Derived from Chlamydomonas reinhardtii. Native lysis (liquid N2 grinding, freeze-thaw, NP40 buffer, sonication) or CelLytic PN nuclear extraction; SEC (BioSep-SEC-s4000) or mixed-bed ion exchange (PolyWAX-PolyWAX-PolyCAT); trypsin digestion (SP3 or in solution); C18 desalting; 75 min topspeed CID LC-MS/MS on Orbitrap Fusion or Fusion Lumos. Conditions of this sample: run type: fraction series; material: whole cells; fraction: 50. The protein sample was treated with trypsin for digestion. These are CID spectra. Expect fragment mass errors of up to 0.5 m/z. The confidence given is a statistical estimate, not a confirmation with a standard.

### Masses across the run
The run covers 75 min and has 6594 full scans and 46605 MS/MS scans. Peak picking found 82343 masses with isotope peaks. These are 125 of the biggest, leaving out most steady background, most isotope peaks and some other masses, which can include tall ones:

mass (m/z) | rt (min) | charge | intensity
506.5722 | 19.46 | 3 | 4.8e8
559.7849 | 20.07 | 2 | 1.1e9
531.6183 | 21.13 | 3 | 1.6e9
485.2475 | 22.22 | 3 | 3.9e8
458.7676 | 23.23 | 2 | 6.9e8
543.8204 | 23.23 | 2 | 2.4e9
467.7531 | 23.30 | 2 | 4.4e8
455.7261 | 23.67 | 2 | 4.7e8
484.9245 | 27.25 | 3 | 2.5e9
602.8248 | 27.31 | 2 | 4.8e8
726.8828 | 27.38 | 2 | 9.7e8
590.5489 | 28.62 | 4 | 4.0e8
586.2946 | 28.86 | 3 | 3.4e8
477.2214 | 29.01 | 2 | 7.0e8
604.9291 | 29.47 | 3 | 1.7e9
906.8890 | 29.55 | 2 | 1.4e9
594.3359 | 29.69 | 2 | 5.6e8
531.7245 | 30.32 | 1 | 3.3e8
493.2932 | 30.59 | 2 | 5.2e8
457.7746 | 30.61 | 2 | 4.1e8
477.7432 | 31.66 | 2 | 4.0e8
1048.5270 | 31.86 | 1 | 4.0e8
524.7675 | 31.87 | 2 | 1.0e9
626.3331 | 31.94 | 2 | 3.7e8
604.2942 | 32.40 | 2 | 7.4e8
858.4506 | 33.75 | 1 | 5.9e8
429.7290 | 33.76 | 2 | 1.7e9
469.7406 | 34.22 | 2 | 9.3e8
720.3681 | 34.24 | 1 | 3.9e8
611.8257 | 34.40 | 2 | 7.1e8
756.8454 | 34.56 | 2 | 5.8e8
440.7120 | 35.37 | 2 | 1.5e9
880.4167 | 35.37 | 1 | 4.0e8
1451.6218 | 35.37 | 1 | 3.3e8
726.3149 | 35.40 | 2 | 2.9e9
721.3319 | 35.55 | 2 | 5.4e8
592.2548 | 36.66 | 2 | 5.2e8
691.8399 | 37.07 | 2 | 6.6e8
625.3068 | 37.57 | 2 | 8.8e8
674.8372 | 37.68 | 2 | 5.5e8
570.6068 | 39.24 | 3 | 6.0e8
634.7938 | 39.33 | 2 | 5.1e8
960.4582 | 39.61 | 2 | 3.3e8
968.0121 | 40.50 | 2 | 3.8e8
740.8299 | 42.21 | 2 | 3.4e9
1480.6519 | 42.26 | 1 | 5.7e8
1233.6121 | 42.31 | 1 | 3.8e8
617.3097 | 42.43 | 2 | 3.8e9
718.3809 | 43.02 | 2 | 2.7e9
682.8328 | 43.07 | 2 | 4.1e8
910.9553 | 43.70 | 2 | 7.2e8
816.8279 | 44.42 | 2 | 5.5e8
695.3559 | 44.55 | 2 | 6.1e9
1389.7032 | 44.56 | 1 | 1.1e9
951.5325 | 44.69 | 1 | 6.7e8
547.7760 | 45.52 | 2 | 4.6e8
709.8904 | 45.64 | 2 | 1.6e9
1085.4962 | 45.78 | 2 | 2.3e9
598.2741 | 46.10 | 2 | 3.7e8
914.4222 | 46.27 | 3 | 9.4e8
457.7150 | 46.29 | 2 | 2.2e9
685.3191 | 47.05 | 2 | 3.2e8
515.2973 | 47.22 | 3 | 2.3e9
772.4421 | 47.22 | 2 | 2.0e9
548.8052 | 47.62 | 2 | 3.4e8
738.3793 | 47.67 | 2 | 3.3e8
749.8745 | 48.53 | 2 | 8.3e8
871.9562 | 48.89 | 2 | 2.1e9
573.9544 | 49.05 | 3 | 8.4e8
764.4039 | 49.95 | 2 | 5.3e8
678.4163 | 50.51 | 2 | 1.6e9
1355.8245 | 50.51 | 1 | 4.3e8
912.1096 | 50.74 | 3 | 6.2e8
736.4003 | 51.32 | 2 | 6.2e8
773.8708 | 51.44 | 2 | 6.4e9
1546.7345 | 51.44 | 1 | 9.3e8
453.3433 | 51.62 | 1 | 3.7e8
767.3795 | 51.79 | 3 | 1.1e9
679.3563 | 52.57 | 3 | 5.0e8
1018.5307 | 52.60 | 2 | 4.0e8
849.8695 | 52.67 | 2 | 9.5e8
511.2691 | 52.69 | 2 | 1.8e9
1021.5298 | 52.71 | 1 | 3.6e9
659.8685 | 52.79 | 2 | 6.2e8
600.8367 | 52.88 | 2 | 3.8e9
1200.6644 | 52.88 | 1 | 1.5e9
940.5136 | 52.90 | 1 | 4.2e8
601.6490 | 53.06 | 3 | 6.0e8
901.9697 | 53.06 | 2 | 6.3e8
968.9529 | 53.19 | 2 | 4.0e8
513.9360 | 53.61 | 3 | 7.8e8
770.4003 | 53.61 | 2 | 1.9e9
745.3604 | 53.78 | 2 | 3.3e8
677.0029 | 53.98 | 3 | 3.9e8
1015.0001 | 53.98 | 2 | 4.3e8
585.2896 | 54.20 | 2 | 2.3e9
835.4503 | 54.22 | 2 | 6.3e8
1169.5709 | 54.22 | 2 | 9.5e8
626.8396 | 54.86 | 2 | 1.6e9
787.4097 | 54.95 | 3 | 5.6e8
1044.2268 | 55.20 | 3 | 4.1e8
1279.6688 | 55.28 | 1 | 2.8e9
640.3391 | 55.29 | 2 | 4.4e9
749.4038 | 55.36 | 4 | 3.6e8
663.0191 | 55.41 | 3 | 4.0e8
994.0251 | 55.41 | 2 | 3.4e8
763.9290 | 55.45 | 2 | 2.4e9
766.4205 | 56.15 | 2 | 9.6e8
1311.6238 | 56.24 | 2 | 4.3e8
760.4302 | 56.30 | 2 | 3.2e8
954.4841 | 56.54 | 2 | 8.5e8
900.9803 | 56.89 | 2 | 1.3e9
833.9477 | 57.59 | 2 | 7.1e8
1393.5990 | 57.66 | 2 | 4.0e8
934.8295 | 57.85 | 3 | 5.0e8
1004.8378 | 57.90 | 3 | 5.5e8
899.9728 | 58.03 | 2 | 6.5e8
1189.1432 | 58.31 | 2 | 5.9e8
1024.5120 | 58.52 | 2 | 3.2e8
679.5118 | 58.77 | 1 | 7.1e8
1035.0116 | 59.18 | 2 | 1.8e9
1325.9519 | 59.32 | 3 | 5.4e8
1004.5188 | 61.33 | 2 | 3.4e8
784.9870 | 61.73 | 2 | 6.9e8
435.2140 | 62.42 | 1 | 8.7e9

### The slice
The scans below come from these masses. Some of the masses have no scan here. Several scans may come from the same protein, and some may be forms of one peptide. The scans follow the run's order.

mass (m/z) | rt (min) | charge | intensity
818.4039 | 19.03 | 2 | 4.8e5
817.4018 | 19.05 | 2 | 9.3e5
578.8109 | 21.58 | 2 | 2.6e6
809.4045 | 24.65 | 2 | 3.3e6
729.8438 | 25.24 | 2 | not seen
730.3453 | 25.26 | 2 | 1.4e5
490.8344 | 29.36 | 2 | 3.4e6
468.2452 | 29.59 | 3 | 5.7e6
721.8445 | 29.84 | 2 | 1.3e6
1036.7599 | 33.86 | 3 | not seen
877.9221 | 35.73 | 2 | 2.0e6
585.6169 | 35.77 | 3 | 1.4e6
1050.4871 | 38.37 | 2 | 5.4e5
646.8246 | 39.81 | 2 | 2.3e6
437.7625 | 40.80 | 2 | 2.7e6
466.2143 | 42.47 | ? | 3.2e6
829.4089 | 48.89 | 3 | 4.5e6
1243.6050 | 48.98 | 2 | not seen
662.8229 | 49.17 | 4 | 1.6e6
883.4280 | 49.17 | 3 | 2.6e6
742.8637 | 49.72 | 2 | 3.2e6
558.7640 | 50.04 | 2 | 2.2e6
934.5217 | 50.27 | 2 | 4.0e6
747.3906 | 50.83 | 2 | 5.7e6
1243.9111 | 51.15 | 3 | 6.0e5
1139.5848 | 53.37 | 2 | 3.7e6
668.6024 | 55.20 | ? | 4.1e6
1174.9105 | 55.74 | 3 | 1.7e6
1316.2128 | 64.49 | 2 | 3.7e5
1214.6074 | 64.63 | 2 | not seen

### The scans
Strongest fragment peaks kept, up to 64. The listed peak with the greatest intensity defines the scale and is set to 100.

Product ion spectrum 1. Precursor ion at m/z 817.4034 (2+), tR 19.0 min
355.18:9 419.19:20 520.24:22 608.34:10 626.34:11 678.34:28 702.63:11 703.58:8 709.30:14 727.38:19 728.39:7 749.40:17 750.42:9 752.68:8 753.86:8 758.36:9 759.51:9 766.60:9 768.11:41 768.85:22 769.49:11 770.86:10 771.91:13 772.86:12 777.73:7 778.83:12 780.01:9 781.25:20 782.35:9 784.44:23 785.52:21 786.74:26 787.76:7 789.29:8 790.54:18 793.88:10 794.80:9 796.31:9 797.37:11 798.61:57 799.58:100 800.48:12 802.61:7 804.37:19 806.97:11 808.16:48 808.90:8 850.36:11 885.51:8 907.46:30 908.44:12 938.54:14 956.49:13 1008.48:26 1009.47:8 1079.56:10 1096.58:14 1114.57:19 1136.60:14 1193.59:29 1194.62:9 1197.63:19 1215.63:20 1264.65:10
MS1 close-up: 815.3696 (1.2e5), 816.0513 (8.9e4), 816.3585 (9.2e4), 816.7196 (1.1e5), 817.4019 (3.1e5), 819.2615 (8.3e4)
What each peak is: y3 +PM(ox)R at 419.19 | y4 +T at 520.24 | y6 +GT at 678.34 | y7 +A at 749.40 | y8 +T at 850.36 | y9 +G at 907.46 | y10 +T at 1008.48 | y11 +A at 1079.56 | y12 +G at 1136.60 | y13 +G at 1193.59 | y14 +A at 1264.65 | b9 at 626.34 | b10 +T at 727.38 | b11 +G at 784.44 | b12 +T at 885.51 | b13 +A at 956.49 | b15 +GT at 1114.57 | b16 +T at 1215.63 | b9-H2O at 608.34 | b10-H2O at 709.30 | b13-H2O at 938.54 | b15-H2O at 1096.58 | b16-H2O at 1197.63 | parent-H2O^2+ at 808.16 | b10 13C at 728.39 | y7 13C at 750.42 | y9 13C at 908.44 | y10 13C at 1009.47 | y13 13C at 1194.62
Proposed peptide: GVAAAAGGATGTAGTTPM(ox)R (confidence 99%)

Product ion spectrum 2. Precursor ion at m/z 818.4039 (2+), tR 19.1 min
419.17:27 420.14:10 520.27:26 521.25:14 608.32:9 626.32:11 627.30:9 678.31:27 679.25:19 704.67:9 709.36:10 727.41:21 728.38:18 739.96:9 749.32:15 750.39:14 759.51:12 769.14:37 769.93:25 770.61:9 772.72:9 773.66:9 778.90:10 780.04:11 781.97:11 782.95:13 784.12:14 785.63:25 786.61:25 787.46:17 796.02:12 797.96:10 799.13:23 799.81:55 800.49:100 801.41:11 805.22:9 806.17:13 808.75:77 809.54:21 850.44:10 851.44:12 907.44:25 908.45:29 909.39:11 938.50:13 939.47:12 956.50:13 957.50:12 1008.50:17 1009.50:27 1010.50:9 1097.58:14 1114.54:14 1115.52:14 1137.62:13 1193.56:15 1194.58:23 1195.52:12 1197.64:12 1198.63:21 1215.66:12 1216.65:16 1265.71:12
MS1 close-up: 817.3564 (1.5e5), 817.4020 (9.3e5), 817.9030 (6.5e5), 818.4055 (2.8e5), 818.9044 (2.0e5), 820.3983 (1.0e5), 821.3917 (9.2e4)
What each peak is: y3 +PM(ox)R at 419.17 | y4 +T at 520.27 | y6 +GT at 678.31 | y7 +A at 749.32 | y8 +T at 850.44 | y9 +G at 907.44 | y10 +T at 1008.50 | y13 +GGA at 1193.56 | b9 at 626.32 | b10 +T at 727.41 | b13 +GTA at 956.50 | b15 +GT at 1114.54 | b16 +T at 1215.66 | b9-H2O at 608.32 | b10-H2O at 709.36 | b13-H2O at 938.50 | b16-H2O at 1197.64 | parent-H2O^2+ at 808.75 | y3 13C at 420.14
Proposed peptide: GVAAAAGGATGTAGTTPM(ox)R picked at isotope +2 (confidence 90%)

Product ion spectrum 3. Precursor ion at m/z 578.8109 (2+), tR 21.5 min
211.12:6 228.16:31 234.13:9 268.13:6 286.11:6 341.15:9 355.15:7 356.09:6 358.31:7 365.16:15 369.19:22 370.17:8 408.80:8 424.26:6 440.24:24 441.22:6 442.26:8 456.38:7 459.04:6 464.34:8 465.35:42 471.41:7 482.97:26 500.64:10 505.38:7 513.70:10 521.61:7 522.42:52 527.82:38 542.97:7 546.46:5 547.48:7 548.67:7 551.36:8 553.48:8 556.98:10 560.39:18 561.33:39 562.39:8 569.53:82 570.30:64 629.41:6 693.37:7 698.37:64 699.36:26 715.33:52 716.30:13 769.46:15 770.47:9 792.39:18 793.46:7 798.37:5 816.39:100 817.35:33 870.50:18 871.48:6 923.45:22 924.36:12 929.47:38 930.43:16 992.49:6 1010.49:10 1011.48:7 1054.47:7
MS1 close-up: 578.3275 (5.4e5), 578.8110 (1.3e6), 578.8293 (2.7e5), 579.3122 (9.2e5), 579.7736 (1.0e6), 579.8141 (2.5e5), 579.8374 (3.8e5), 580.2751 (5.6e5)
What each peak is: y2 +SK at 234.13 | y3 +M at 365.16 | y4 +V at 464.34 | y6 +HN at 715.33 | y6^2+ at 358.31 | y7 +T at 816.39 | y7^2+ at 408.80 | y8 +I at 929.47 | y8^2+ at 465.35 | y9^2+ +N at 522.42 | b2 +LN at 228.16 | b3 +I at 341.15 | b4 +T at 442.26 | b6 +HN at 693.37 | b7 +V at 792.39 | b8 +M at 923.45 | b9 +S at 1010.49 | y7-H2O at 798.37 | b2-NH3 at 211.12 | b4-H2O at 424.26 | b5-H2O at 561.33 | b9-H2O at 992.49 | a5 at 551.36 | parent-H2O^2+ at 569.53 | b5-H2O 13C at 562.39 | y6 13C at 716.30 | b7 13C at 793.46 | y7 13C at 817.35 | b8 13C at 924.36 | y8 13C at 930.43 | b9 13C at 1011.48
Proposed peptide: LNITHNVMSK (confidence 99%)

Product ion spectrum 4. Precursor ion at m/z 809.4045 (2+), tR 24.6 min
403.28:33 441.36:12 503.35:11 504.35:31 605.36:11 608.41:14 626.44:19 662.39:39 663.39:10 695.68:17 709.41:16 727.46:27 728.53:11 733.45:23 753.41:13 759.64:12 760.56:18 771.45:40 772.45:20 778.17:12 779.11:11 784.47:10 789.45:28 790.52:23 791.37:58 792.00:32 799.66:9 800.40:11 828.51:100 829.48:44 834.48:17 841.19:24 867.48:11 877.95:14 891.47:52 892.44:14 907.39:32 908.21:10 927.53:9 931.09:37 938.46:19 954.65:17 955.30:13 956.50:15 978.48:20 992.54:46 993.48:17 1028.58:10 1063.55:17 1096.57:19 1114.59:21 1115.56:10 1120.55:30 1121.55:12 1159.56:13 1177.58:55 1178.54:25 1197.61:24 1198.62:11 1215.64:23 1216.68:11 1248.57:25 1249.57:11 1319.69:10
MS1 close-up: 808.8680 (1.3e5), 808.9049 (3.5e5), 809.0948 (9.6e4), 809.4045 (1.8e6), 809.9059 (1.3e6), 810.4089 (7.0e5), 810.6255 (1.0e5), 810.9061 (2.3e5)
Compared with scan 1, the neutral mass is about 16.00 Da lighter. The peaks in common include scan 1's b9, b10, b11, b13, b15 and b16. Shifted by that mass: scan 1's y3 to 403.28, y4 to 504.35, y6 to 662.39, y7 to 733.45, y8 to 834.48.
What each peak is: y3 +PMR at 403.28 | y4 +T at 504.35 | y5 +T at 605.36 | y6 +G at 662.39 | y7 +A at 733.45 | y8 +T at 834.48 | y9 +G at 891.47 | y10 +T at 992.54 | y11 +A at 1063.55 | y12 +G at 1120.55 | y13 +G at 1177.58 | y14 +A at 1248.57 | y15 +A at 1319.69 | b6 at 441.36 | b9 +GGA at 626.44 | b10 +T at 727.46 | b11 +G at 784.47 | b13 +TA at 956.50 | b15 +GT at 1114.59 | b16 +T at 1215.64 | y13-H2O at 1159.56 | b9-H2O at 608.41 | b10-H2O at 709.41 | b12-H2O at 867.48 | b13-H2O at 938.46 | b15-H2O at 1096.57 | b16-H2O at 1197.61 | parent-H2O^2+ at 800.40 | y6 13C at 663.39 | b10 13C at 728.53 | y9 13C at 892.44 | y10 13C at 993.48 | b15 13C at 1115.56 | y12 13C at 1121.55 | y13 13C at 1178.54 | b16-H2O 13C at 1198.62 | b16 13C at 1216.68 | y14 13C at 1249.57
Proposed peptide: GVAAAAGGATGTAGTTPMR (confidence 99%)

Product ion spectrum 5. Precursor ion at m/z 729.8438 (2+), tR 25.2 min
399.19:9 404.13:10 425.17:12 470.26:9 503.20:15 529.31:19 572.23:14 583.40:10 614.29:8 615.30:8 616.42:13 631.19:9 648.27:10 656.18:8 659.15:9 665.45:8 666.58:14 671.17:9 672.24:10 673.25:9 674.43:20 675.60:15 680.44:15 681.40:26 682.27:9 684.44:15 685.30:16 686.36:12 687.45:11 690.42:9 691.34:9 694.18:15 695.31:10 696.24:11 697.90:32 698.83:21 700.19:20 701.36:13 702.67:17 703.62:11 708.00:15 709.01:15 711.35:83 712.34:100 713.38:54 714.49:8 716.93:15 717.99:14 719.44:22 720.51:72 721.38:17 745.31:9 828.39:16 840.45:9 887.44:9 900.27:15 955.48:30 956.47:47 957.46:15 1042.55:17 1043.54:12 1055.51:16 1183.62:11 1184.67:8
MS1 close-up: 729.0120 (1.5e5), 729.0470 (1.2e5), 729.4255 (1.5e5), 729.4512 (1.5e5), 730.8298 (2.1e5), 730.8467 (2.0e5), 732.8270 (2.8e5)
What each peak is: y3 +YSR at 425.17 | y4 +F at 572.23 | y5 +Q at 700.19 | y6 +Q at 828.39 | y7 +Q at 956.47 | y8 +V at 1055.51 | y9 +Q at 1183.62 | b3 +M(ox)QQ at 404.13 | b4 +V at 503.20 | b5 +Q at 631.19 | b7 +QQ at 887.44 | b5-NH3 at 614.29 | parent-H2O^2+ at 720.51 | y7 13C at 957.46 | y9 13C at 1184.67
Proposed peptide: M(ox)QQVQQQFYSR (confidence 99%)

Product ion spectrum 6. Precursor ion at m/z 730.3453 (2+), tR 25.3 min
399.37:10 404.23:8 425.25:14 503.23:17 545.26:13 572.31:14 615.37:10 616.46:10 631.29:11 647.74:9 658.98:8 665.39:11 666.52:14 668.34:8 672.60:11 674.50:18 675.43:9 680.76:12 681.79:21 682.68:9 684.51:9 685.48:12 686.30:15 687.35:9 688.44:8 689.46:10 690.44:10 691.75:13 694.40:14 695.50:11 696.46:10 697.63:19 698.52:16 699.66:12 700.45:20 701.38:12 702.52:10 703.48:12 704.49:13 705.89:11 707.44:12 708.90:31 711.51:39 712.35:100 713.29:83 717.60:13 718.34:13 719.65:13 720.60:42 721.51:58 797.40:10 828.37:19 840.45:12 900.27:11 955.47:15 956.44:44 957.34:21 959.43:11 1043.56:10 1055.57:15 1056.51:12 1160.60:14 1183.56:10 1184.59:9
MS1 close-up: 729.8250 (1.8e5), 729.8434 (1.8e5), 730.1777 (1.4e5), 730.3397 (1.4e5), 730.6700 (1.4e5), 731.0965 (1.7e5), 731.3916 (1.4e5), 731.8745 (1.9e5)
What each peak is: y3 +YSR at 425.25 | y4 +F at 572.31 | y5 +Q at 700.45 | y6 +Q at 828.37 | y7 +Q at 956.44 | y8 +V at 1055.57 | y9 +Q at 1183.56 | b3 +M(ox)QQ at 404.23 | b4 +V at 503.23 | b5 +Q at 631.29 | parent-H2O^2+ at 720.60 | y5 13C at 701.38 | y7 13C at 957.34 | y8 13C at 1056.51
Proposed peptide: M(ox)QQVQQQFYSR picked at isotope +1 (confidence 99%)

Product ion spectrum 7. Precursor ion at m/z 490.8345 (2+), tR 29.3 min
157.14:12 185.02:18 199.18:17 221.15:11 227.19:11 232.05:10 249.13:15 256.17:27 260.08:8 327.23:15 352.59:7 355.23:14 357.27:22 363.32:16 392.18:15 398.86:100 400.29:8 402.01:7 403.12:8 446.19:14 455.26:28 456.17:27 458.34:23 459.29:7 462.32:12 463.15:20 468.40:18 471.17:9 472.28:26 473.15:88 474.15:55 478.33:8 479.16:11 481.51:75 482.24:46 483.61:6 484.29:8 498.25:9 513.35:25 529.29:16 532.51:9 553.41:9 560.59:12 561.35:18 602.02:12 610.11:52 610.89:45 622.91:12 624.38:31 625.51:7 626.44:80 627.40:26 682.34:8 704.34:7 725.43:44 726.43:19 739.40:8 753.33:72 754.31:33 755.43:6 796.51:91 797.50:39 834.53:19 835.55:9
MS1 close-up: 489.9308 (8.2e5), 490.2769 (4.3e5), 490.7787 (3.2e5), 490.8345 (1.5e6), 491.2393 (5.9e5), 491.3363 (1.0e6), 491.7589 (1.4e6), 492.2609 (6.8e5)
What each peak is: y2 +LK at 260.08 | y3 +P at 357.27 | y4 +R at 513.35 | y5 +L at 626.44 | y6 +V at 725.43 | y6^2+ at 363.32 | y7 +A at 796.51 | y7^2+ at 398.86 | y8^2+ +L at 455.26 | b2 +AL at 185.02 | b3 +A at 256.17 | b4 +V at 355.23 | b5 +L at 468.40 | b6 +R at 624.38 | b8 +PL at 834.53 | b7-NH3 at 704.34 | a2 at 157.14 | a4 at 327.23 | parent-H2O^2+ at 481.51 | b6 13C at 625.51 | y5 13C at 627.40 | y6 13C at 726.43 | y7 13C at 797.50 | b8 13C at 835.55
Proposed peptide: ALAVLRPLK (confidence 99%)

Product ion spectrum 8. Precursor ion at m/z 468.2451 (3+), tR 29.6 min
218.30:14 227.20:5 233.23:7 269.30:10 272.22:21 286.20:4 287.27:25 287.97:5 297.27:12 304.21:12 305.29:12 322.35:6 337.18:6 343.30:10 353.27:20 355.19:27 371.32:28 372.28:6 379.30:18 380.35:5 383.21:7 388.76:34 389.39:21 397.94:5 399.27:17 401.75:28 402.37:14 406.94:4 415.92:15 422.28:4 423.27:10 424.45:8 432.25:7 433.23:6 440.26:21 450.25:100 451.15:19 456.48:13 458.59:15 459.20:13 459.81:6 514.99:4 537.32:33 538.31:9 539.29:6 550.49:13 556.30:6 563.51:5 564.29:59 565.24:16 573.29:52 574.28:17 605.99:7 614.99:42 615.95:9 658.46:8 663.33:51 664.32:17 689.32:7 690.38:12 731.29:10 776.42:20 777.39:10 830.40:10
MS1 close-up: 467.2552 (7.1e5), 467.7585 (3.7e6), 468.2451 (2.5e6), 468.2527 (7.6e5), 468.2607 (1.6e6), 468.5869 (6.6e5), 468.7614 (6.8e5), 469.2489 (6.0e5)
What each peak is: nothing assigned
Proposed peptide: unknown

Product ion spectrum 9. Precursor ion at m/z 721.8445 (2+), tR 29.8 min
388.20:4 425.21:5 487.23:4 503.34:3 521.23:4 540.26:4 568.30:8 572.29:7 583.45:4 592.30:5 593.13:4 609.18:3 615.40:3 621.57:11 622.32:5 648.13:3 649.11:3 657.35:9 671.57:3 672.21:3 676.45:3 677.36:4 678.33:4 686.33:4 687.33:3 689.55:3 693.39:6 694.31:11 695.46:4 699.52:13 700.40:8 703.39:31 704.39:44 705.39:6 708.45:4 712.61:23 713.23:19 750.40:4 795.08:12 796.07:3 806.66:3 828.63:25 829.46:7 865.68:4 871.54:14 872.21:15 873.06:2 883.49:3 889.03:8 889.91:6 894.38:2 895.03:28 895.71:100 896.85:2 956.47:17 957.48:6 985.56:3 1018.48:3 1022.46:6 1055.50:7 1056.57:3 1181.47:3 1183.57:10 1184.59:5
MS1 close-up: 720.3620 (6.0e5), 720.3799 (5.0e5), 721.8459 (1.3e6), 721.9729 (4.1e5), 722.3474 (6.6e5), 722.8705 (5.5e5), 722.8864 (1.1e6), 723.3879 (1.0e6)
Compared with scan 5, this peptide measures about 16.00 Da lighter. The peaks in common include that scan's y3, y4, y7, y8 and y9. Shifted by that mass: that scan's b3 to 388.20, b4 to 487.23, b5 to 615.40, b7 to 871.54.
What each peak is: y3 +YSR at 425.21 | y4 +F at 572.29 | y7 +QQQ at 956.47 | y8 +V at 1055.50 | y9 +Q at 1183.57 | y9^2+ at 592.30 | b3 +MQQ at 388.20 | b4 +V at 487.23 | b5 +Q at 615.40 | b7 +QQ at 871.54 | b8 +F at 1018.48 | b9 +Y at 1181.47 | parent-H2O^2+ at 712.61 | y7 13C at 957.48 | y8 13C at 1056.57 | y9 13C at 1184.59
Proposed peptide: MQQVQQQFYSR (confidence 99%)

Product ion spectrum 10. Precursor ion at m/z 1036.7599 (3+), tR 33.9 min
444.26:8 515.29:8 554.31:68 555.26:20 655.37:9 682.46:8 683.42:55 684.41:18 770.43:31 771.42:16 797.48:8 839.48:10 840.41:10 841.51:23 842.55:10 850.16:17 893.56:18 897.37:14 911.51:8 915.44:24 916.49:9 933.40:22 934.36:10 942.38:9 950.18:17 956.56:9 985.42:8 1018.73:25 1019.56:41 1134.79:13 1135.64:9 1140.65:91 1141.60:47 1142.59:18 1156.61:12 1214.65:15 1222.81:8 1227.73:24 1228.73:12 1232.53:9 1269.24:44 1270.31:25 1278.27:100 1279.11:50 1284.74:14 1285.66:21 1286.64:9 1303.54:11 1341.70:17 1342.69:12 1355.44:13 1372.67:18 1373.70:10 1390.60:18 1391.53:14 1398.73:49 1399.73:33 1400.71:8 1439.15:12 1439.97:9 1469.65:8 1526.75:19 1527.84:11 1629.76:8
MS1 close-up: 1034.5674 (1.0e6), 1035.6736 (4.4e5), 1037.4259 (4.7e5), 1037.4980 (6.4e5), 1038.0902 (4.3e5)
What each peak is: y6 at 554.31 | y7 +Q at 682.46 | y8 +D at 797.48 | y23^2+ at 1227.73 | b7 at 655.37 | b8 +D at 770.43 | b10 +DG at 942.38 | b22^2+ at 1156.61 | b24^2+ +DQ at 1278.27 | b26^2+ +PG at 1355.44 | b24-H2O^2+ at 1269.24 | b28^2+ or y28-H2O^2+ at 1439.15 | y6 13C at 555.26 | b8 13C at 771.42
Proposed peptide: RGGATLVDDGDDDTDGDYDDDQDQPGPAGR (confidence 90%)

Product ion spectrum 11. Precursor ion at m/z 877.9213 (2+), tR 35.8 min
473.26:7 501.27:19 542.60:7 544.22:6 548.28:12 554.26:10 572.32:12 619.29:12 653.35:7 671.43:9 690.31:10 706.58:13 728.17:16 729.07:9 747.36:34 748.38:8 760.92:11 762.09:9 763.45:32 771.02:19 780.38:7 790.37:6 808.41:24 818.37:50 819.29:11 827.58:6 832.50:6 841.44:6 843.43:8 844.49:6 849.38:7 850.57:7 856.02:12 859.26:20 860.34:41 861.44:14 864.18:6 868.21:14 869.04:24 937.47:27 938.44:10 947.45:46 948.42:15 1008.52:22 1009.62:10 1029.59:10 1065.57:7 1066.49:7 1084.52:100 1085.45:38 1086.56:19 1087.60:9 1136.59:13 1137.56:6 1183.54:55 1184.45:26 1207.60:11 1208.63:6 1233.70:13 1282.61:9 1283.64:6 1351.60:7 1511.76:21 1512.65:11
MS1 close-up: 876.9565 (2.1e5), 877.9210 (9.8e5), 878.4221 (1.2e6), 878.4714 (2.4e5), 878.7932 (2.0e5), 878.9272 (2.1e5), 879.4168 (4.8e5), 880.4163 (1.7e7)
What each peak is: y5 at 548.28 | y6 +A at 619.29 | y7 +A at 690.31 | y8 +G at 747.36 | y9 +A at 818.37 | y10 +E at 947.45 | y11 +H at 1084.52 | y12 +V at 1183.54 | y13 +V at 1282.61 | y14^2+ +E at 706.58 | y15^2+ +E at 771.02 | y16^2+ +L at 827.58 | b4 at 473.26 | b5 +V at 572.32 | b6 +V at 671.43 | b7 +H at 808.41 | b8 +E at 937.47 | b9 +A at 1008.52 | b10 +G at 1065.57 | b11 +A at 1136.59 | b12 +A at 1207.60 | b14 +SG at 1351.60 | b15 +C(cam) at 1511.76 | b5-H2O at 554.26 | b6-H2O at 653.35 | b7-H2O at 790.37 | a5 at 544.22 | a7 at 780.38 | parent-H2O^2+ at 869.04 | y8 13C at 748.38 | y9 13C at 819.29 | b8 13C at 938.44 | y10 13C at 948.42 | b9 13C at 1009.62 | y11 13C at 1085.45 | b11 13C at 1137.56 | y12 13C at 1184.45 | b12 13C at 1208.63 | y13 13C at 1283.64 | b15 13C at 1512.65
Proposed peptide: TLEEVVHEAGAASGC(cam)PK (confidence 99%)

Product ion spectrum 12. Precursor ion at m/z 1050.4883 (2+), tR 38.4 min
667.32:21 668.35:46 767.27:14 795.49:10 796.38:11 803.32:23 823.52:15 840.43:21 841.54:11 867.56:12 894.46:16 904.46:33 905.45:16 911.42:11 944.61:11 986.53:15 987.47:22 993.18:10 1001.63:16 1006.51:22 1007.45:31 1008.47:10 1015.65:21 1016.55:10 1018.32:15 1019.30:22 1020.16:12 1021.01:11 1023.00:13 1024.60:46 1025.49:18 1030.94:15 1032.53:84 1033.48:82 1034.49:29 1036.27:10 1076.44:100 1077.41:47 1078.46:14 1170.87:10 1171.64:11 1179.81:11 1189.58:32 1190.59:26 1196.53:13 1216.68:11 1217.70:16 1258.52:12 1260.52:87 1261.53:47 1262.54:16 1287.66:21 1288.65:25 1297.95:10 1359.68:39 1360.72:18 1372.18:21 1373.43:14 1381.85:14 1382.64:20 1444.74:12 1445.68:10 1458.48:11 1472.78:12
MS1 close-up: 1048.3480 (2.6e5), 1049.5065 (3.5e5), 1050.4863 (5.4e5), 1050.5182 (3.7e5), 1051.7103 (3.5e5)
What each peak is: y10 at 803.32 | y11 +T at 904.46 | y12 +D at 1019.30 | y13 +G at 1076.44 | y14 +L at 1189.58 | y15 +A at 1260.52 | y16 +V at 1359.68 | y17 +I at 1472.78 | b9 at 840.43 | b10 +A at 911.42 | b11 +L at 1024.60 | b13 +GD at 1196.53 | b10-NH3 at 894.46 | b11-H2O at 1006.51 | b11-NH3 at 1007.45 | b9 13C at 841.54 | y11 13C at 905.45 | b11-NH3 13C at 1008.47 | y12 13C at 1020.16 | b11 13C at 1025.49 | y13 13C at 1077.41 | y14 13C at 1190.59 | y15 13C at 1261.53 | y16 13C at 1360.72
Proposed peptide: GGVQGNDIVALGDTGGGNGGDGGR (confidence 90%)

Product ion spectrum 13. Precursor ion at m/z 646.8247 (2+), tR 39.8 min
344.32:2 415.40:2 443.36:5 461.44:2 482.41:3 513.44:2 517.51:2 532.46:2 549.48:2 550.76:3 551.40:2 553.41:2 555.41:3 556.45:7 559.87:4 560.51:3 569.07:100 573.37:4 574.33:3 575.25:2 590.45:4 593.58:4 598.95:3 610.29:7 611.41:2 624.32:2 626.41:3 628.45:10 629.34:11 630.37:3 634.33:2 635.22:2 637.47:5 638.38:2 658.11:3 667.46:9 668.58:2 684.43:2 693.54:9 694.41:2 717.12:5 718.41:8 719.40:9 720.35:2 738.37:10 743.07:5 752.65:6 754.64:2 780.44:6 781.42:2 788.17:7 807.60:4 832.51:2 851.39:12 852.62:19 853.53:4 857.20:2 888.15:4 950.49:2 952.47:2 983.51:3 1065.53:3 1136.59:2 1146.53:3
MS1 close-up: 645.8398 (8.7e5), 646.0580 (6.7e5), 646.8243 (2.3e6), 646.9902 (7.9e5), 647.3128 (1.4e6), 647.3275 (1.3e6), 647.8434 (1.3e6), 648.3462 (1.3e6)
What each peak is: y3 +FC(cam)R at 482.41 | y4 +A at 553.41 | y5 +N at 667.46 | y6 +I at 780.44 | y7 +A at 851.39 | y10^2+ +PST at 569.07 | b6 at 513.44 | b7 +I at 626.41 | y5 13C at 668.58 | y6 13C at 781.42
Proposed peptide: GVPSTAINAFC(cam)R (confidence 99%)

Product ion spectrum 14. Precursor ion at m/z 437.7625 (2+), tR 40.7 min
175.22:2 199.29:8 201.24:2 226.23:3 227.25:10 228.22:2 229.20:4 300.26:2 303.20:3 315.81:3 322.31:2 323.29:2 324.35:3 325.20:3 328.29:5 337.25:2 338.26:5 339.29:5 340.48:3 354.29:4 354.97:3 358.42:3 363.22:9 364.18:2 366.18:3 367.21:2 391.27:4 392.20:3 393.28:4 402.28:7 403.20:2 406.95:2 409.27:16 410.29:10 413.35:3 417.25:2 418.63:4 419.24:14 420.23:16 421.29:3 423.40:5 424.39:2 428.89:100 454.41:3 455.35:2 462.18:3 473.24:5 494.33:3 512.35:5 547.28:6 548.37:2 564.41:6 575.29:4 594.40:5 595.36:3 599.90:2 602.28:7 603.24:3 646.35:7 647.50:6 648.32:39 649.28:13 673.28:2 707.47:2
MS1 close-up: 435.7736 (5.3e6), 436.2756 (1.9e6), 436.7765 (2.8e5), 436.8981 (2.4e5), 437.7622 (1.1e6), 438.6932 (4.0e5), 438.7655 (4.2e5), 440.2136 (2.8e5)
What each peak is: y3 +GMR at 363.22 | y5 +LA at 547.28 | y6 +T at 648.32 | b2 +LL at 227.25 | b3 +T at 328.29 | b5 +LA at 512.35 | y4-NH3 at 417.25 | b4-H2O at 423.40 | b5-H2O at 494.33 | a2 at 199.29 | a3 at 300.26 | parent-H2O^2+ at 428.89 | y3 13C at 364.18 | b4-H2O 13C at 424.39 | y5 13C at 548.37 | y6 13C at 649.28
Proposed peptide: LLTLAGMR (confidence 90%)

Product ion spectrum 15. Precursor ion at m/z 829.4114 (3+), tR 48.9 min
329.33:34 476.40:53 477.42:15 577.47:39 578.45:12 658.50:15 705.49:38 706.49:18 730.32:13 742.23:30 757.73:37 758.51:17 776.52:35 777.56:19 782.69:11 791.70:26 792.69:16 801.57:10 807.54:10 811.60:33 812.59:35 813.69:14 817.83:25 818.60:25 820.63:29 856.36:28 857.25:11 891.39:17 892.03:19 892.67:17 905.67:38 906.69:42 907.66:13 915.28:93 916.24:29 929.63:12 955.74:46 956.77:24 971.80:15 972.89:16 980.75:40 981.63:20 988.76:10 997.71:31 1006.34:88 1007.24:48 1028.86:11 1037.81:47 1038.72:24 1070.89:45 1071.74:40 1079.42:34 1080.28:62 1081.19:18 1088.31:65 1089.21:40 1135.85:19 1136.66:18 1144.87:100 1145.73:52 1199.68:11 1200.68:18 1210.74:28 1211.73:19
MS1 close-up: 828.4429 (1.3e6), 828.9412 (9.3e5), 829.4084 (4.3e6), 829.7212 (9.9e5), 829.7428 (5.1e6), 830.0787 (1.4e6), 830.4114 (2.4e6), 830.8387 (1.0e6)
What each peak is: y3 +PGR at 329.33 | y4 +F at 476.40 | y5 +T at 577.47 | y6 +Q at 705.49 | y7 +A at 776.52 | y8 +E at 905.67 | y16^2+ at 915.28 | y17^2+ +M at 980.75 | y18^2+ +N at 1037.81 | y19^2+ +T at 1088.31 | y20^2+ +L at 1144.87 | b6 at 658.50 | b13^2+ at 742.23 | b14^2+ +V at 791.70 | b15^2+ +E at 856.36 | b17^2+ +AQ at 955.74 | b18^2+ +T at 1006.34 | y20-H2O^2+ at 1135.85 | b14-H2O^2+ at 782.69 | y4 13C at 477.42 | y5 13C at 578.45 | y6 13C at 706.49 | y7 13C at 777.56
Proposed peptide: VVLTNMPADHFQEVEAQTFPGR (confidence 99%)

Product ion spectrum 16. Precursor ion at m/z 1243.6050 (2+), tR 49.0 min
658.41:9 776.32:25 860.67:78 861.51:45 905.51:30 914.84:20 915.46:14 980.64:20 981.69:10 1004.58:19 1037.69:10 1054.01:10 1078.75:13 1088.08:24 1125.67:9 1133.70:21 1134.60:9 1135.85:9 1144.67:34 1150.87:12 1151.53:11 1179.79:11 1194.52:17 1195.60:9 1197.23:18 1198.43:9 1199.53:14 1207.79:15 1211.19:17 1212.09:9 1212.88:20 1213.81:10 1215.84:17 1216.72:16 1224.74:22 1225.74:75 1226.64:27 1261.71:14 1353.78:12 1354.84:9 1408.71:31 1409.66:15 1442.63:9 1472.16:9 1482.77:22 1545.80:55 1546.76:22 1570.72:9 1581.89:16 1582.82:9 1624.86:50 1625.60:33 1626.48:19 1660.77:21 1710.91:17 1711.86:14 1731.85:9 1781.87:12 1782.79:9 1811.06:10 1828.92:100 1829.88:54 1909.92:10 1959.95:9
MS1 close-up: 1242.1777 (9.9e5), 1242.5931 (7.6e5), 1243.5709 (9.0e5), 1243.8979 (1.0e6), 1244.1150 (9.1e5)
Same neutral mass as scan 15, in a different charge state and at about the same time. Recurring here: that scan's b6, y7, y8, y17^2+, y18^2+, y19^2+ and y20^2+.
What each peak is: y7 at 776.32 | y8 +E at 905.51 | y9 +V at 1004.58 | y10 +E at 1133.70 | y11 +Q at 1261.71 | y12 +F at 1408.71 | y13 +H at 1545.80 | y14 +D at 1660.77 | y15 +A at 1731.85 | y16 +P at 1828.92 | y17 +M at 1959.95 | y17^2+ at 980.64 | y18^2+ +N at 1037.69 | y19^2+ +T at 1088.08 | y20^2+ +L at 1144.67 | b6 at 658.41 | b11 at 1225.74 | b12 +Q at 1353.78 | b13 +E at 1482.77 | b14 +V at 1581.89 | b15 +E at 1710.91 | b16 +A at 1781.87 | b17 +Q at 1909.92 | y10 13C at 1134.60 | b11 13C at 1226.64 | b12 13C at 1354.84 | y12 13C at 1409.66 | y13 13C at 1546.76 | b14 13C at 1582.82 | b15 13C at 1711.86 | b16 13C at 1782.79 | y16 13C at 1829.88
Proposed peptide: VVLTNMPADHFQEVEAQTFPGR (confidence 99%)

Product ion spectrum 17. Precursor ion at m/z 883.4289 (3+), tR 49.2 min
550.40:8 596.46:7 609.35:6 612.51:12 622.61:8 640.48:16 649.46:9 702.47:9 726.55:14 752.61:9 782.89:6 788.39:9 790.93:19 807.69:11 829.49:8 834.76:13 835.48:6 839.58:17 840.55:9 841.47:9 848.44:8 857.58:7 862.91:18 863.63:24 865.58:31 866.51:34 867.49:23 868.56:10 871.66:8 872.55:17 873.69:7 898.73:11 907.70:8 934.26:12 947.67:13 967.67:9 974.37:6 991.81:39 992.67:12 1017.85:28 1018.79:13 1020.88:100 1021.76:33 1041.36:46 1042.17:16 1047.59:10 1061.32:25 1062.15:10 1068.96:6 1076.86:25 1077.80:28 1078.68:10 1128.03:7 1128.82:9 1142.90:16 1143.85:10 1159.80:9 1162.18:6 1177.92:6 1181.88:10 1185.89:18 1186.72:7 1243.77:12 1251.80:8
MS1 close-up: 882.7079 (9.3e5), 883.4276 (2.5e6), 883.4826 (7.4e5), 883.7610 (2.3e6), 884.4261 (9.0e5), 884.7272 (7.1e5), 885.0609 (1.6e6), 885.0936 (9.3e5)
What each peak is: y6 at 702.47 | y7 +H at 839.58 | y8 +Q at 967.67 | y10 +YI at 1243.77 | y13^2+ +KLE at 807.69 | y15^2+ +AE at 907.70 | y17^2+ +PE at 1020.88 | y18^2+ +N at 1077.80 | y19^2+ +T at 1128.03 | y19^3+ at 752.61 | y20^2+ +D at 1185.89 | y20^3+ at 790.93 | b5 at 609.35 | b7 +PE at 835.48 | b14^2+ at 841.47 | b19^2+ at 1159.80 | b21^2+ +IA at 1251.80 | y7 13C at 840.55
Proposed peptide: YDDTNPEAEKLEYIQHIEEIAK (confidence 99%)

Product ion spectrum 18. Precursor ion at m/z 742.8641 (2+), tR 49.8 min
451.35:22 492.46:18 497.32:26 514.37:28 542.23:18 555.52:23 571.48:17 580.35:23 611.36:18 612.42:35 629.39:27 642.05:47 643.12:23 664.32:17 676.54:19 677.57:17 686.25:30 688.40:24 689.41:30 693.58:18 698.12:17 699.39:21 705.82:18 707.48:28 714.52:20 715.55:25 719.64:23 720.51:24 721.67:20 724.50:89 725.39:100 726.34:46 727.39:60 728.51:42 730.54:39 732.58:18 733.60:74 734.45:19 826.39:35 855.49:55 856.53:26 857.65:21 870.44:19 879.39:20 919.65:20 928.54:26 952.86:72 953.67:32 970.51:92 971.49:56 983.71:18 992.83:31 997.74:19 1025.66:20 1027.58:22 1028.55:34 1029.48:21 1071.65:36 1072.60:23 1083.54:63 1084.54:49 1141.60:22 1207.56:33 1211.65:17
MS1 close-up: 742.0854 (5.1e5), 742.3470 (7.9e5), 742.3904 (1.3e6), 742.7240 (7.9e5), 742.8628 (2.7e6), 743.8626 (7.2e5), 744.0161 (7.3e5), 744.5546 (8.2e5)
What each peak is: y3 +YLR at 451.35 | y4 +E at 580.35 | y5 +F at 727.39 | y7 +GA at 855.49 | y8 +D at 970.51 | y9 +L at 1083.54 | y10 +Q at 1211.65 | y11^2+ +A at 642.05 | b5 at 514.37 | b6 +D at 629.39 | b7 +G at 686.25 | b5-NH3 at 497.32 | b6-H2O at 611.36 | parent-H2O^2+ at 733.60 | y7 13C at 856.53 | y8 13C at 971.49 | y9 13C at 1084.54
Proposed peptide: SNAQLDGAFEYLR picked at isotope +1 (confidence 99%)

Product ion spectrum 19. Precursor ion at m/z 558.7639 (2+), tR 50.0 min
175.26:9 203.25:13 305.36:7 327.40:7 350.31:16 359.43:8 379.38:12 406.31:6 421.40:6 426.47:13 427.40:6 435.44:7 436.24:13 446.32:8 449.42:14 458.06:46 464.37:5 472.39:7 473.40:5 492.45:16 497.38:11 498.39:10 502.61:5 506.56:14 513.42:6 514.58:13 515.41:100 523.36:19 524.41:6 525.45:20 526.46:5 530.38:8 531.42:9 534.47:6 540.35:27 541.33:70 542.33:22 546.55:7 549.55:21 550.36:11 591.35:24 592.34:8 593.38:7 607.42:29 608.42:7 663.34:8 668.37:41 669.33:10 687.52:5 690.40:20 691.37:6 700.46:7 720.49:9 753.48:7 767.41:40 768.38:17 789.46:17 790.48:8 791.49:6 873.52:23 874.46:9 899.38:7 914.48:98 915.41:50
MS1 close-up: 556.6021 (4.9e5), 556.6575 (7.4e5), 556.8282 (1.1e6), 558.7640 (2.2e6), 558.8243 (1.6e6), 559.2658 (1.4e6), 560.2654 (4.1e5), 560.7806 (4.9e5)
What each peak is: y4 at 406.31 | y6 +DF at 668.37 | y7 +V at 767.41 | y8 +F at 914.48 | y8^2+ at 458.06 | y9^2+ +M at 523.36 | b2 +AM at 203.25 | b3 +F at 350.31 | b4 +V at 449.42 | b8 at 899.38 | a2 at 175.26 | a4 at 421.40 | y6 13C at 669.33 | y8 13C at 915.41
Proposed peptide: AMFVDFGMAK (confidence 99%)

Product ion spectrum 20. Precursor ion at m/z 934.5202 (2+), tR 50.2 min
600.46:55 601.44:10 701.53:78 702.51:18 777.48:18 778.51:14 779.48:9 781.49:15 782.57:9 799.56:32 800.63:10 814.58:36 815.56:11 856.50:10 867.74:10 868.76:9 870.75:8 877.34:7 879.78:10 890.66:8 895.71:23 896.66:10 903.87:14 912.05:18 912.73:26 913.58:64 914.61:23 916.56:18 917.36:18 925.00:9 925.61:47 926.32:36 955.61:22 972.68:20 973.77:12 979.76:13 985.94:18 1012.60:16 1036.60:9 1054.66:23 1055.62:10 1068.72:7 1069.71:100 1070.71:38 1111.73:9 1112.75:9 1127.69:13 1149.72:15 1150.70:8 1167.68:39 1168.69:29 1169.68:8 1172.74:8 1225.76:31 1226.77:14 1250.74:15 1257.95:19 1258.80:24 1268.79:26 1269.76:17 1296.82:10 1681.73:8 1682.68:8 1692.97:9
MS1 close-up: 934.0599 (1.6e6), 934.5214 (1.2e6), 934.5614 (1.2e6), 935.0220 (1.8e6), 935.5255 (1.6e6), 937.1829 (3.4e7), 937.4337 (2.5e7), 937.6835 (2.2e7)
What each peak is: y5 at 600.46 | y6 +T at 701.53 | y7 +I at 814.58 | y8 +V at 913.58 | y9 +V at 1012.60 | y10 +G at 1069.71 | y12 +GV at 1225.76 | y13 +A at 1296.82 | b8 at 799.56 | b9 +G at 856.50 | b10 +V at 955.61 | b11 +V at 1054.66 | b12 +I at 1167.68 | b13 +T at 1268.79 | b8-H2O at 781.49 | b11-H2O at 1036.60 | b12-H2O at 1149.72 | b13-H2O at 1250.74 | parent-H2O^2+ at 925.61 | y5 13C at 601.44 | y6 13C at 702.51 | b8-H2O 13C at 782.57 | b8 13C at 800.63 | y7 13C at 815.56 | y8 13C at 914.61 | b11 13C at 1055.62 | y10 13C at 1070.71 | y12 13C at 1226.77 | b13 13C at 1269.76
Proposed peptide: LLEESAGVGVVITPDQIK (confidence 99%)

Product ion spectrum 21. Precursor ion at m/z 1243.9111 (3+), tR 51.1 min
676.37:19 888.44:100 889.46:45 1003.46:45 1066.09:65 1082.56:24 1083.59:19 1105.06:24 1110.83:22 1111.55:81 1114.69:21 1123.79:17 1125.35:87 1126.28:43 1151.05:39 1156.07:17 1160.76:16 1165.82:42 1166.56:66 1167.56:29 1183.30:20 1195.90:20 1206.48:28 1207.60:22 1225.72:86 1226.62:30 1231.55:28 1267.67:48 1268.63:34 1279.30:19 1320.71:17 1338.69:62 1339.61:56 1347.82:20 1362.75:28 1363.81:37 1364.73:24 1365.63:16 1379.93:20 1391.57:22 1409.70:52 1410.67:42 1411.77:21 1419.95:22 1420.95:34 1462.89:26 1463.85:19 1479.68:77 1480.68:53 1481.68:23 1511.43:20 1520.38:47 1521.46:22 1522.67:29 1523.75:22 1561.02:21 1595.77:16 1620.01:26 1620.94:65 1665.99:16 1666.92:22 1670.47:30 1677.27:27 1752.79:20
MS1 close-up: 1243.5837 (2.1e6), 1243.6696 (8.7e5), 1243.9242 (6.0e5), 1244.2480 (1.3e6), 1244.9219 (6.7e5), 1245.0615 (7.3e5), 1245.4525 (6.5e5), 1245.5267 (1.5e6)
What each peak is: y6 at 676.37 | y8 +PD at 888.44 | y9 +D at 1003.46 | y10 +Y at 1166.56 | y11 +T at 1267.67 | y12 +A at 1338.69 | y13 +A at 1409.70 | y14 +L at 1522.67 | y16 +TE at 1752.79 | y22^2+ at 1125.35 | y27^2+ at 1379.93 | y30^2+ +TC(cam)T at 1561.02 | y32^2+ +PI at 1665.99 | b13 at 1479.68 | b23^2+ at 1195.90 | b27^2+ at 1420.95 | y12-H2O at 1320.71 | y13-H2O at 1391.57 | b22-H2O^2+ at 1151.05 | y8 13C at 889.46 | y10 13C at 1167.56 | y11 13C at 1268.63 | y12 13C at 1339.61 | y13 13C at 1410.67 | b13 13C at 1480.68 | y14 13C at 1523.75
Proposed peptide: YAYPITC(cam)TGHTVDPATGAVTELAATYDPDHYTAGK picked at isotope +2 (confidence 90%)

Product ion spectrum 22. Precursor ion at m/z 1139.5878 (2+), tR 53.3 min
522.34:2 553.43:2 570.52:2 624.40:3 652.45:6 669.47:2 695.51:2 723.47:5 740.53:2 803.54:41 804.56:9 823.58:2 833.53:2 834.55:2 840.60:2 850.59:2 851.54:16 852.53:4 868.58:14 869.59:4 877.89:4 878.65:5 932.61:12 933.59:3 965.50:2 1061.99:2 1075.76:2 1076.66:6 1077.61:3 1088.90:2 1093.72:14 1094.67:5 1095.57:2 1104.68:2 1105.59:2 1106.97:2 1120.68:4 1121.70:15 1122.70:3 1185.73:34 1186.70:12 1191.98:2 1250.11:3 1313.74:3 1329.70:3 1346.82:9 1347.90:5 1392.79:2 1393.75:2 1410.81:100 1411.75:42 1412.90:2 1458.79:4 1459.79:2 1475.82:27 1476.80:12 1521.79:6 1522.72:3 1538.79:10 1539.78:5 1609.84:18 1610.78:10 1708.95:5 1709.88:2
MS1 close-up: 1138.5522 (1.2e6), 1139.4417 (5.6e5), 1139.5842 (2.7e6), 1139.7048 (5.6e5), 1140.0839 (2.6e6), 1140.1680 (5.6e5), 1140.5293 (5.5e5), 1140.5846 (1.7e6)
What each peak is: y4 at 522.34 | y7 +PPS at 803.54 | y8 +E at 932.61 | y11 +PGV at 1185.73 | y12 +Q at 1313.74 | y13 +P at 1410.81 | y14 +Q at 1538.79 | y15 +A at 1609.84 | y16 +V at 1708.95 | b5 at 570.52 | b6 +V at 669.47 | b7 +A at 740.53 | b8 +Q at 868.58 | b10 +PQ at 1093.72 | b13 +PGV at 1346.82 | b14 +E at 1475.82 | y13-H2O at 1392.79 | y14-NH3 at 1521.79 | b5-NH3 at 553.43 | b6-NH3 at 652.45 | b7-NH3 at 723.47 | b8-H2O at 850.59 | b8-NH3 at 851.54 | b10-H2O at 1075.76 | b10-NH3 at 1076.66 | b13-NH3 at 1329.70 | b14-NH3 at 1458.79 | a8 at 840.60 | y7 13C at 804.56 | b8-NH3 13C at 852.53 | b8 13C at 869.59 | y8 13C at 933.59 | b10-NH3 13C at 1077.61 | b10 13C at 1094.67 | y11 13C at 1186.70 | b13 13C at 1347.90 | y13 13C at 1411.75 | b14-NH3 13C at 1459.79 | b14 13C at 1476.80 | y14-NH3 13C at 1522.72 | y14 13C at 1539.78 | y15 13C at 1610.78 | y16 13C at 1709.88
Proposed peptide: GVLNWVAQPQPGVEPPSFEAR (confidence 99%)

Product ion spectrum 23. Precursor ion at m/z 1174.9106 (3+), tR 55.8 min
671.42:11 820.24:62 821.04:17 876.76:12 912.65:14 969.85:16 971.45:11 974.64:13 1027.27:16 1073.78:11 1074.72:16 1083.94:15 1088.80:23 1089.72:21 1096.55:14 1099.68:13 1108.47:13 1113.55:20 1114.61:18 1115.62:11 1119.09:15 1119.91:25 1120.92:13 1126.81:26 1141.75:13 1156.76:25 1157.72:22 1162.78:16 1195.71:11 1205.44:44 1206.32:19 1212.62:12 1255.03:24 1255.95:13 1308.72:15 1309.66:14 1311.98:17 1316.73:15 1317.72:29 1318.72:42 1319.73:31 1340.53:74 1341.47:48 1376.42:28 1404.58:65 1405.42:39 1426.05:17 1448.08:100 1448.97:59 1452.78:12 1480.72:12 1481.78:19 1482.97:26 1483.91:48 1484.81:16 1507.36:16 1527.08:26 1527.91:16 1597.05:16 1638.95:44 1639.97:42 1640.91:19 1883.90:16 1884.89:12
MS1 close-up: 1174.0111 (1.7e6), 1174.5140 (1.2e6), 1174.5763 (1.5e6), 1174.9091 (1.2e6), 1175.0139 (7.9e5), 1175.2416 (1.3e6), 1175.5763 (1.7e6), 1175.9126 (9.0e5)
What each peak is: y8 at 971.45 | y9 +Q at 1099.68 | y11^2+ +EL at 671.42 | y14 +PLS at 1638.95 | y14^2+ at 820.24 | y15^2+ +L at 876.76 | y18^2+ +DDA at 1027.27 | y19^2+ +L at 1083.94 | y20^2+ +A at 1119.09 | y22^2+ +GD at 1205.44 | y23^2+ +V at 1255.03 | y26^2+ +AGN(deam) at 1376.42 | y27^2+ +G at 1404.58 | y28^2+ +S at 1448.08 | y29^2+ +A at 1483.91 | b33^2+ at 1597.05 | y10-NH3 at 1195.71 | b14-H2O at 1096.55 | y10 or b27^2+ at 1212.62 | b29^2+ or y25^2+ at 1340.53 | y14 13C at 1639.97
Proposed peptide: GSGGPNSASGAGN(deam)VGDALDDALPLSELQQVYHLPSK (confidence 45%); else GSGGPNSASGAGNVGDALDDALPLSELQQVYHLPSK picked at isotope +1 (confidence 35%); else GSGGPNSASGAGNVGDALDDALPLSELQ(deam)QVYHLPSK (confidence 5%)
Deamidation and a 13C precursor both add about 1 Da.

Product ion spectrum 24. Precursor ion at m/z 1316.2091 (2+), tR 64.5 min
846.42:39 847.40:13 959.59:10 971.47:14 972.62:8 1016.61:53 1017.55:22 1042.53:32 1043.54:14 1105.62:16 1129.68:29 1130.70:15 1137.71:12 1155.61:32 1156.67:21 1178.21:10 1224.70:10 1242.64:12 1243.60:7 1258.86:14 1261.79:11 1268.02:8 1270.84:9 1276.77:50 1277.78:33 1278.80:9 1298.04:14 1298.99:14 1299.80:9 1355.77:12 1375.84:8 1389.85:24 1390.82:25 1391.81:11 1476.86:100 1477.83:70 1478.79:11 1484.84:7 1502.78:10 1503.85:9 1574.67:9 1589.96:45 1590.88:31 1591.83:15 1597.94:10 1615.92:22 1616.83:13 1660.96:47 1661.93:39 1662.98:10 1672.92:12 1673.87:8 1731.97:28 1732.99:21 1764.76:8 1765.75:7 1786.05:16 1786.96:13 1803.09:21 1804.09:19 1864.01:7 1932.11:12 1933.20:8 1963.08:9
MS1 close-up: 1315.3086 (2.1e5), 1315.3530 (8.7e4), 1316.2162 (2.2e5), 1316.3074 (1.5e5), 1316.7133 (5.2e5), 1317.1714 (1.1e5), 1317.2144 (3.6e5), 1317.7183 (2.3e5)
What each peak is: y8 at 846.42 | y9 +I at 959.59 | y10 +G at 1016.61 | y11 +L at 1129.68 | y12 +F at 1276.77 | y13 +L at 1389.85 | y14 +S at 1476.86 | y15 +I at 1589.96 | y16 +A at 1660.96 | y17 +A at 1731.97 | y18 +A at 1803.09 | y19 +E at 1932.11 | b9 at 971.47 | b10 +A at 1042.53 | b11 +I at 1155.61 | b12 +S at 1242.64 | b13 +L at 1355.77 | b14 +F at 1502.78 | b15 +L at 1615.92 | b16 +G at 1672.92 | b17 +I at 1786.05 | b11-H2O at 1137.71 | b12-H2O at 1224.70 | b14-H2O at 1484.84 | b15-H2O at 1597.94 | y8 13C at 847.40 | b9 13C at 972.62 | y10 13C at 1017.55 | b10 13C at 1043.54 | y11 13C at 1130.70 | b11 13C at 1156.67 | b12 13C at 1243.60 | y12 13C at 1277.78 | y13 13C at 1390.82 | y14 13C at 1477.83 | b14 13C at 1503.85 | y15 13C at 1590.88 | b15 13C at 1616.83 | y16 13C at 1661.93 | b16 13C at 1673.87 | y17 13C at 1732.99 | b17 13C at 1786.96 | y18 13C at 1804.09 | y19 13C at 1933.20
Proposed peptide: (ac)-ASKEELEAAAISLFLGIGLEETVAK (confidence 95%)

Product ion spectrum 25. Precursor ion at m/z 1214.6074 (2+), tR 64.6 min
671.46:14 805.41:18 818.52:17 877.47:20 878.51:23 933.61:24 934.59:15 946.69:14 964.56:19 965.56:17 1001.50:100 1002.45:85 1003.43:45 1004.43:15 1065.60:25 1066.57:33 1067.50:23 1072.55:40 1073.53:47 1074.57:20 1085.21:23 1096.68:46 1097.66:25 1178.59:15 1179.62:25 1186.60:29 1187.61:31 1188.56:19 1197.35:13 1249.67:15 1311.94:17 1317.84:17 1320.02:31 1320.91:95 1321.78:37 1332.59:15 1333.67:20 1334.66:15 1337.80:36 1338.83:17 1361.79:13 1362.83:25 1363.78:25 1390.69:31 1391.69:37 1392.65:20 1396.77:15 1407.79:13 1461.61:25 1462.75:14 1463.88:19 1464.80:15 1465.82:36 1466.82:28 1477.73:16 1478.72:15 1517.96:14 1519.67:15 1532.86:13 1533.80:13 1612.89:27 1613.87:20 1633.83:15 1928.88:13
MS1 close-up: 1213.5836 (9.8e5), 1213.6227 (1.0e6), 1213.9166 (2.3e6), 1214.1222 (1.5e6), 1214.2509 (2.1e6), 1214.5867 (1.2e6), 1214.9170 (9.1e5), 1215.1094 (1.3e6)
What each peak is: y6 at 671.46 | y7 +F at 818.52 | y8 +D at 933.61 | y9 +Y at 1096.68 | y11 +QL at 1337.80 | y12 +Q at 1465.82 | y13 +F at 1612.89 | b11 at 1332.59 | b9-H2O at 1073.53 | b12-H2O at 1477.73 | y8 13C at 934.59 | y9 13C at 1097.66 | y11 13C at 1338.83 | y12 13C at 1466.82 | y13 13C at 1613.87
Proposed peptide: VTYSSDYFQQLYDFAVQLIK (confidence 90%)

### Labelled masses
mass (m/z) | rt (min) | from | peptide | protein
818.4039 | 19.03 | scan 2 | GVAAAAGGATGTAGTTPM(ox)R picked at isotope +2 | RWP-RK domain-containing protein (A0A2K3DU19)
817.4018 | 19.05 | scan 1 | GVAAAAGGATGTAGTTPM(ox)R | RWP-RK domain-containing protein (A0A2K3DU19)
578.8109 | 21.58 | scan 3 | LNITHNVMSK | glutamine--tRNA ligase (A0A2K3CXJ2)
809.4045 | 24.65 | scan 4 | GVAAAAGGATGTAGTTPMR | RWP-RK domain-containing protein (A0A2K3DU19)
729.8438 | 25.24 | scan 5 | M(ox)QQVQQQFYSR | RWP-RK domain-containing protein (A0A2K3DU19)
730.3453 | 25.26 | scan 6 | M(ox)QQVQQQFYSR picked at isotope +1 | RWP-RK domain-containing protein (A0A2K3DU19)
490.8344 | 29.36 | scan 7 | ALAVLRPLK | glutamine--tRNA ligase (A0A2K3CXJ2)
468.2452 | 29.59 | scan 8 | no label | -
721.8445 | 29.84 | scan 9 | MQQVQQQFYSR | RWP-RK domain-containing protein (A0A2K3DU19)
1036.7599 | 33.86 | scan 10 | RGGATLVDDGDDDTDGDYDDDQDQPGPAGR | RWP-RK domain-containing protein (A0A2K3DU19)
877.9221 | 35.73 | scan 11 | TLEEVVHEAGAASGC(cam)PK | glutamine--tRNA ligase (A0A2K3CXJ2)
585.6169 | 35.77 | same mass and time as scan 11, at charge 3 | TLEEVVHEAGAASGC(cam)PK | glutamine--tRNA ligase (A0A2K3CXJ2)
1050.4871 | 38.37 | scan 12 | GGVQGNDIVALGDTGGGNGGDGGR | RWP-RK domain-containing protein (A0A2K3DU19)
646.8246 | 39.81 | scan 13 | GVPSTAINAFC(cam)R | glutamine--tRNA ligase (A0A2K3CXJ2)
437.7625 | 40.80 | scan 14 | LLTLAGMR | glutamine--tRNA ligase (A0A2K3CXJ2)
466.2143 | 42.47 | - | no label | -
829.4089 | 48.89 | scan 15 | VVLTNMPADHFQEVEAQTFPGR | glutamine--tRNA ligase (A0A2K3CXJ2)
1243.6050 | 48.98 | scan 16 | VVLTNMPADHFQEVEAQTFPGR | glutamine--tRNA ligase (A0A2K3CXJ2)
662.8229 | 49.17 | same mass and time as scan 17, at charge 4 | YDDTNPEAEKLEYIQHIEEIAK | glutamine--tRNA ligase (A0A2K3CXJ2)
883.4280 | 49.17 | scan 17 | YDDTNPEAEKLEYIQHIEEIAK | glutamine--tRNA ligase (A0A2K3CXJ2)
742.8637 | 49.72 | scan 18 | SNAQLDGAFEYLR picked at isotope +1 | glutamine--tRNA ligase (A0A2K3CXJ2)
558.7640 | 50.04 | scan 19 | AMFVDFGMAK | glutamine--tRNA ligase (A0A2K3CXJ2)
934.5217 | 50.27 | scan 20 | LLEESAGVGVVITPDQIK | glutamine--tRNA ligase (A0A2K3CXJ2)
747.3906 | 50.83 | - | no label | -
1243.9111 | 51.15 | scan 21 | YAYPITC(cam)TGHTVDPATGAVTELAATYDPDHYTAGK picked at isotope +2 | glutamine--tRNA ligase (A0A2K3CXJ2)
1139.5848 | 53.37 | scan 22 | GVLNWVAQPQPGVEPPSFEAR | glutamine--tRNA ligase (A0A2K3CXJ2)
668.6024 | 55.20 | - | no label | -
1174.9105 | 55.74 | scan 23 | GSGGPNSASGAGN(deam)VGDALDDALPLSELQQVYHLPSK (uncertain) | RWP-RK domain-containing protein (A0A2K3DU19)
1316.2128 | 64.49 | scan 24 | (ac)-ASKEELEAAAISLFLGIGLEETVAK | glutamine--tRNA ligase (A0A2K3CXJ2)
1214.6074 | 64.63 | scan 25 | VTYSSDYFQQLYDFAVQLIK | glutamine--tRNA ligase (A0A2K3CXJ2)

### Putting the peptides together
- Scans 1, 2, 4, 5, 6, 9, 10, 12 and 23: 5 peptides of RWP-RK domain-containing protein (CHLRE_04g218050v5, A0A2K3DU19). These scans cover residues 116-151, 437-460, 1359-1369, 1647-1676 and 1680-1698 of its 1839 residues.
- Scans 3, 7, 11, 13, 14, 15, 16, 17, 18, 19, 20, 21, 22, 24 and 25: 14 peptides of glutamine--tRNA ligase (CHLRE_14g614900v5, A0A2K3CXJ2). These scans cover residues 2-26, 37-53, 88-100, 111-128, 292-301, 311-332, 341-360, 501-510, 530-537, 540-551, 582-612, 654-688 and 693-713 of its 798 residues.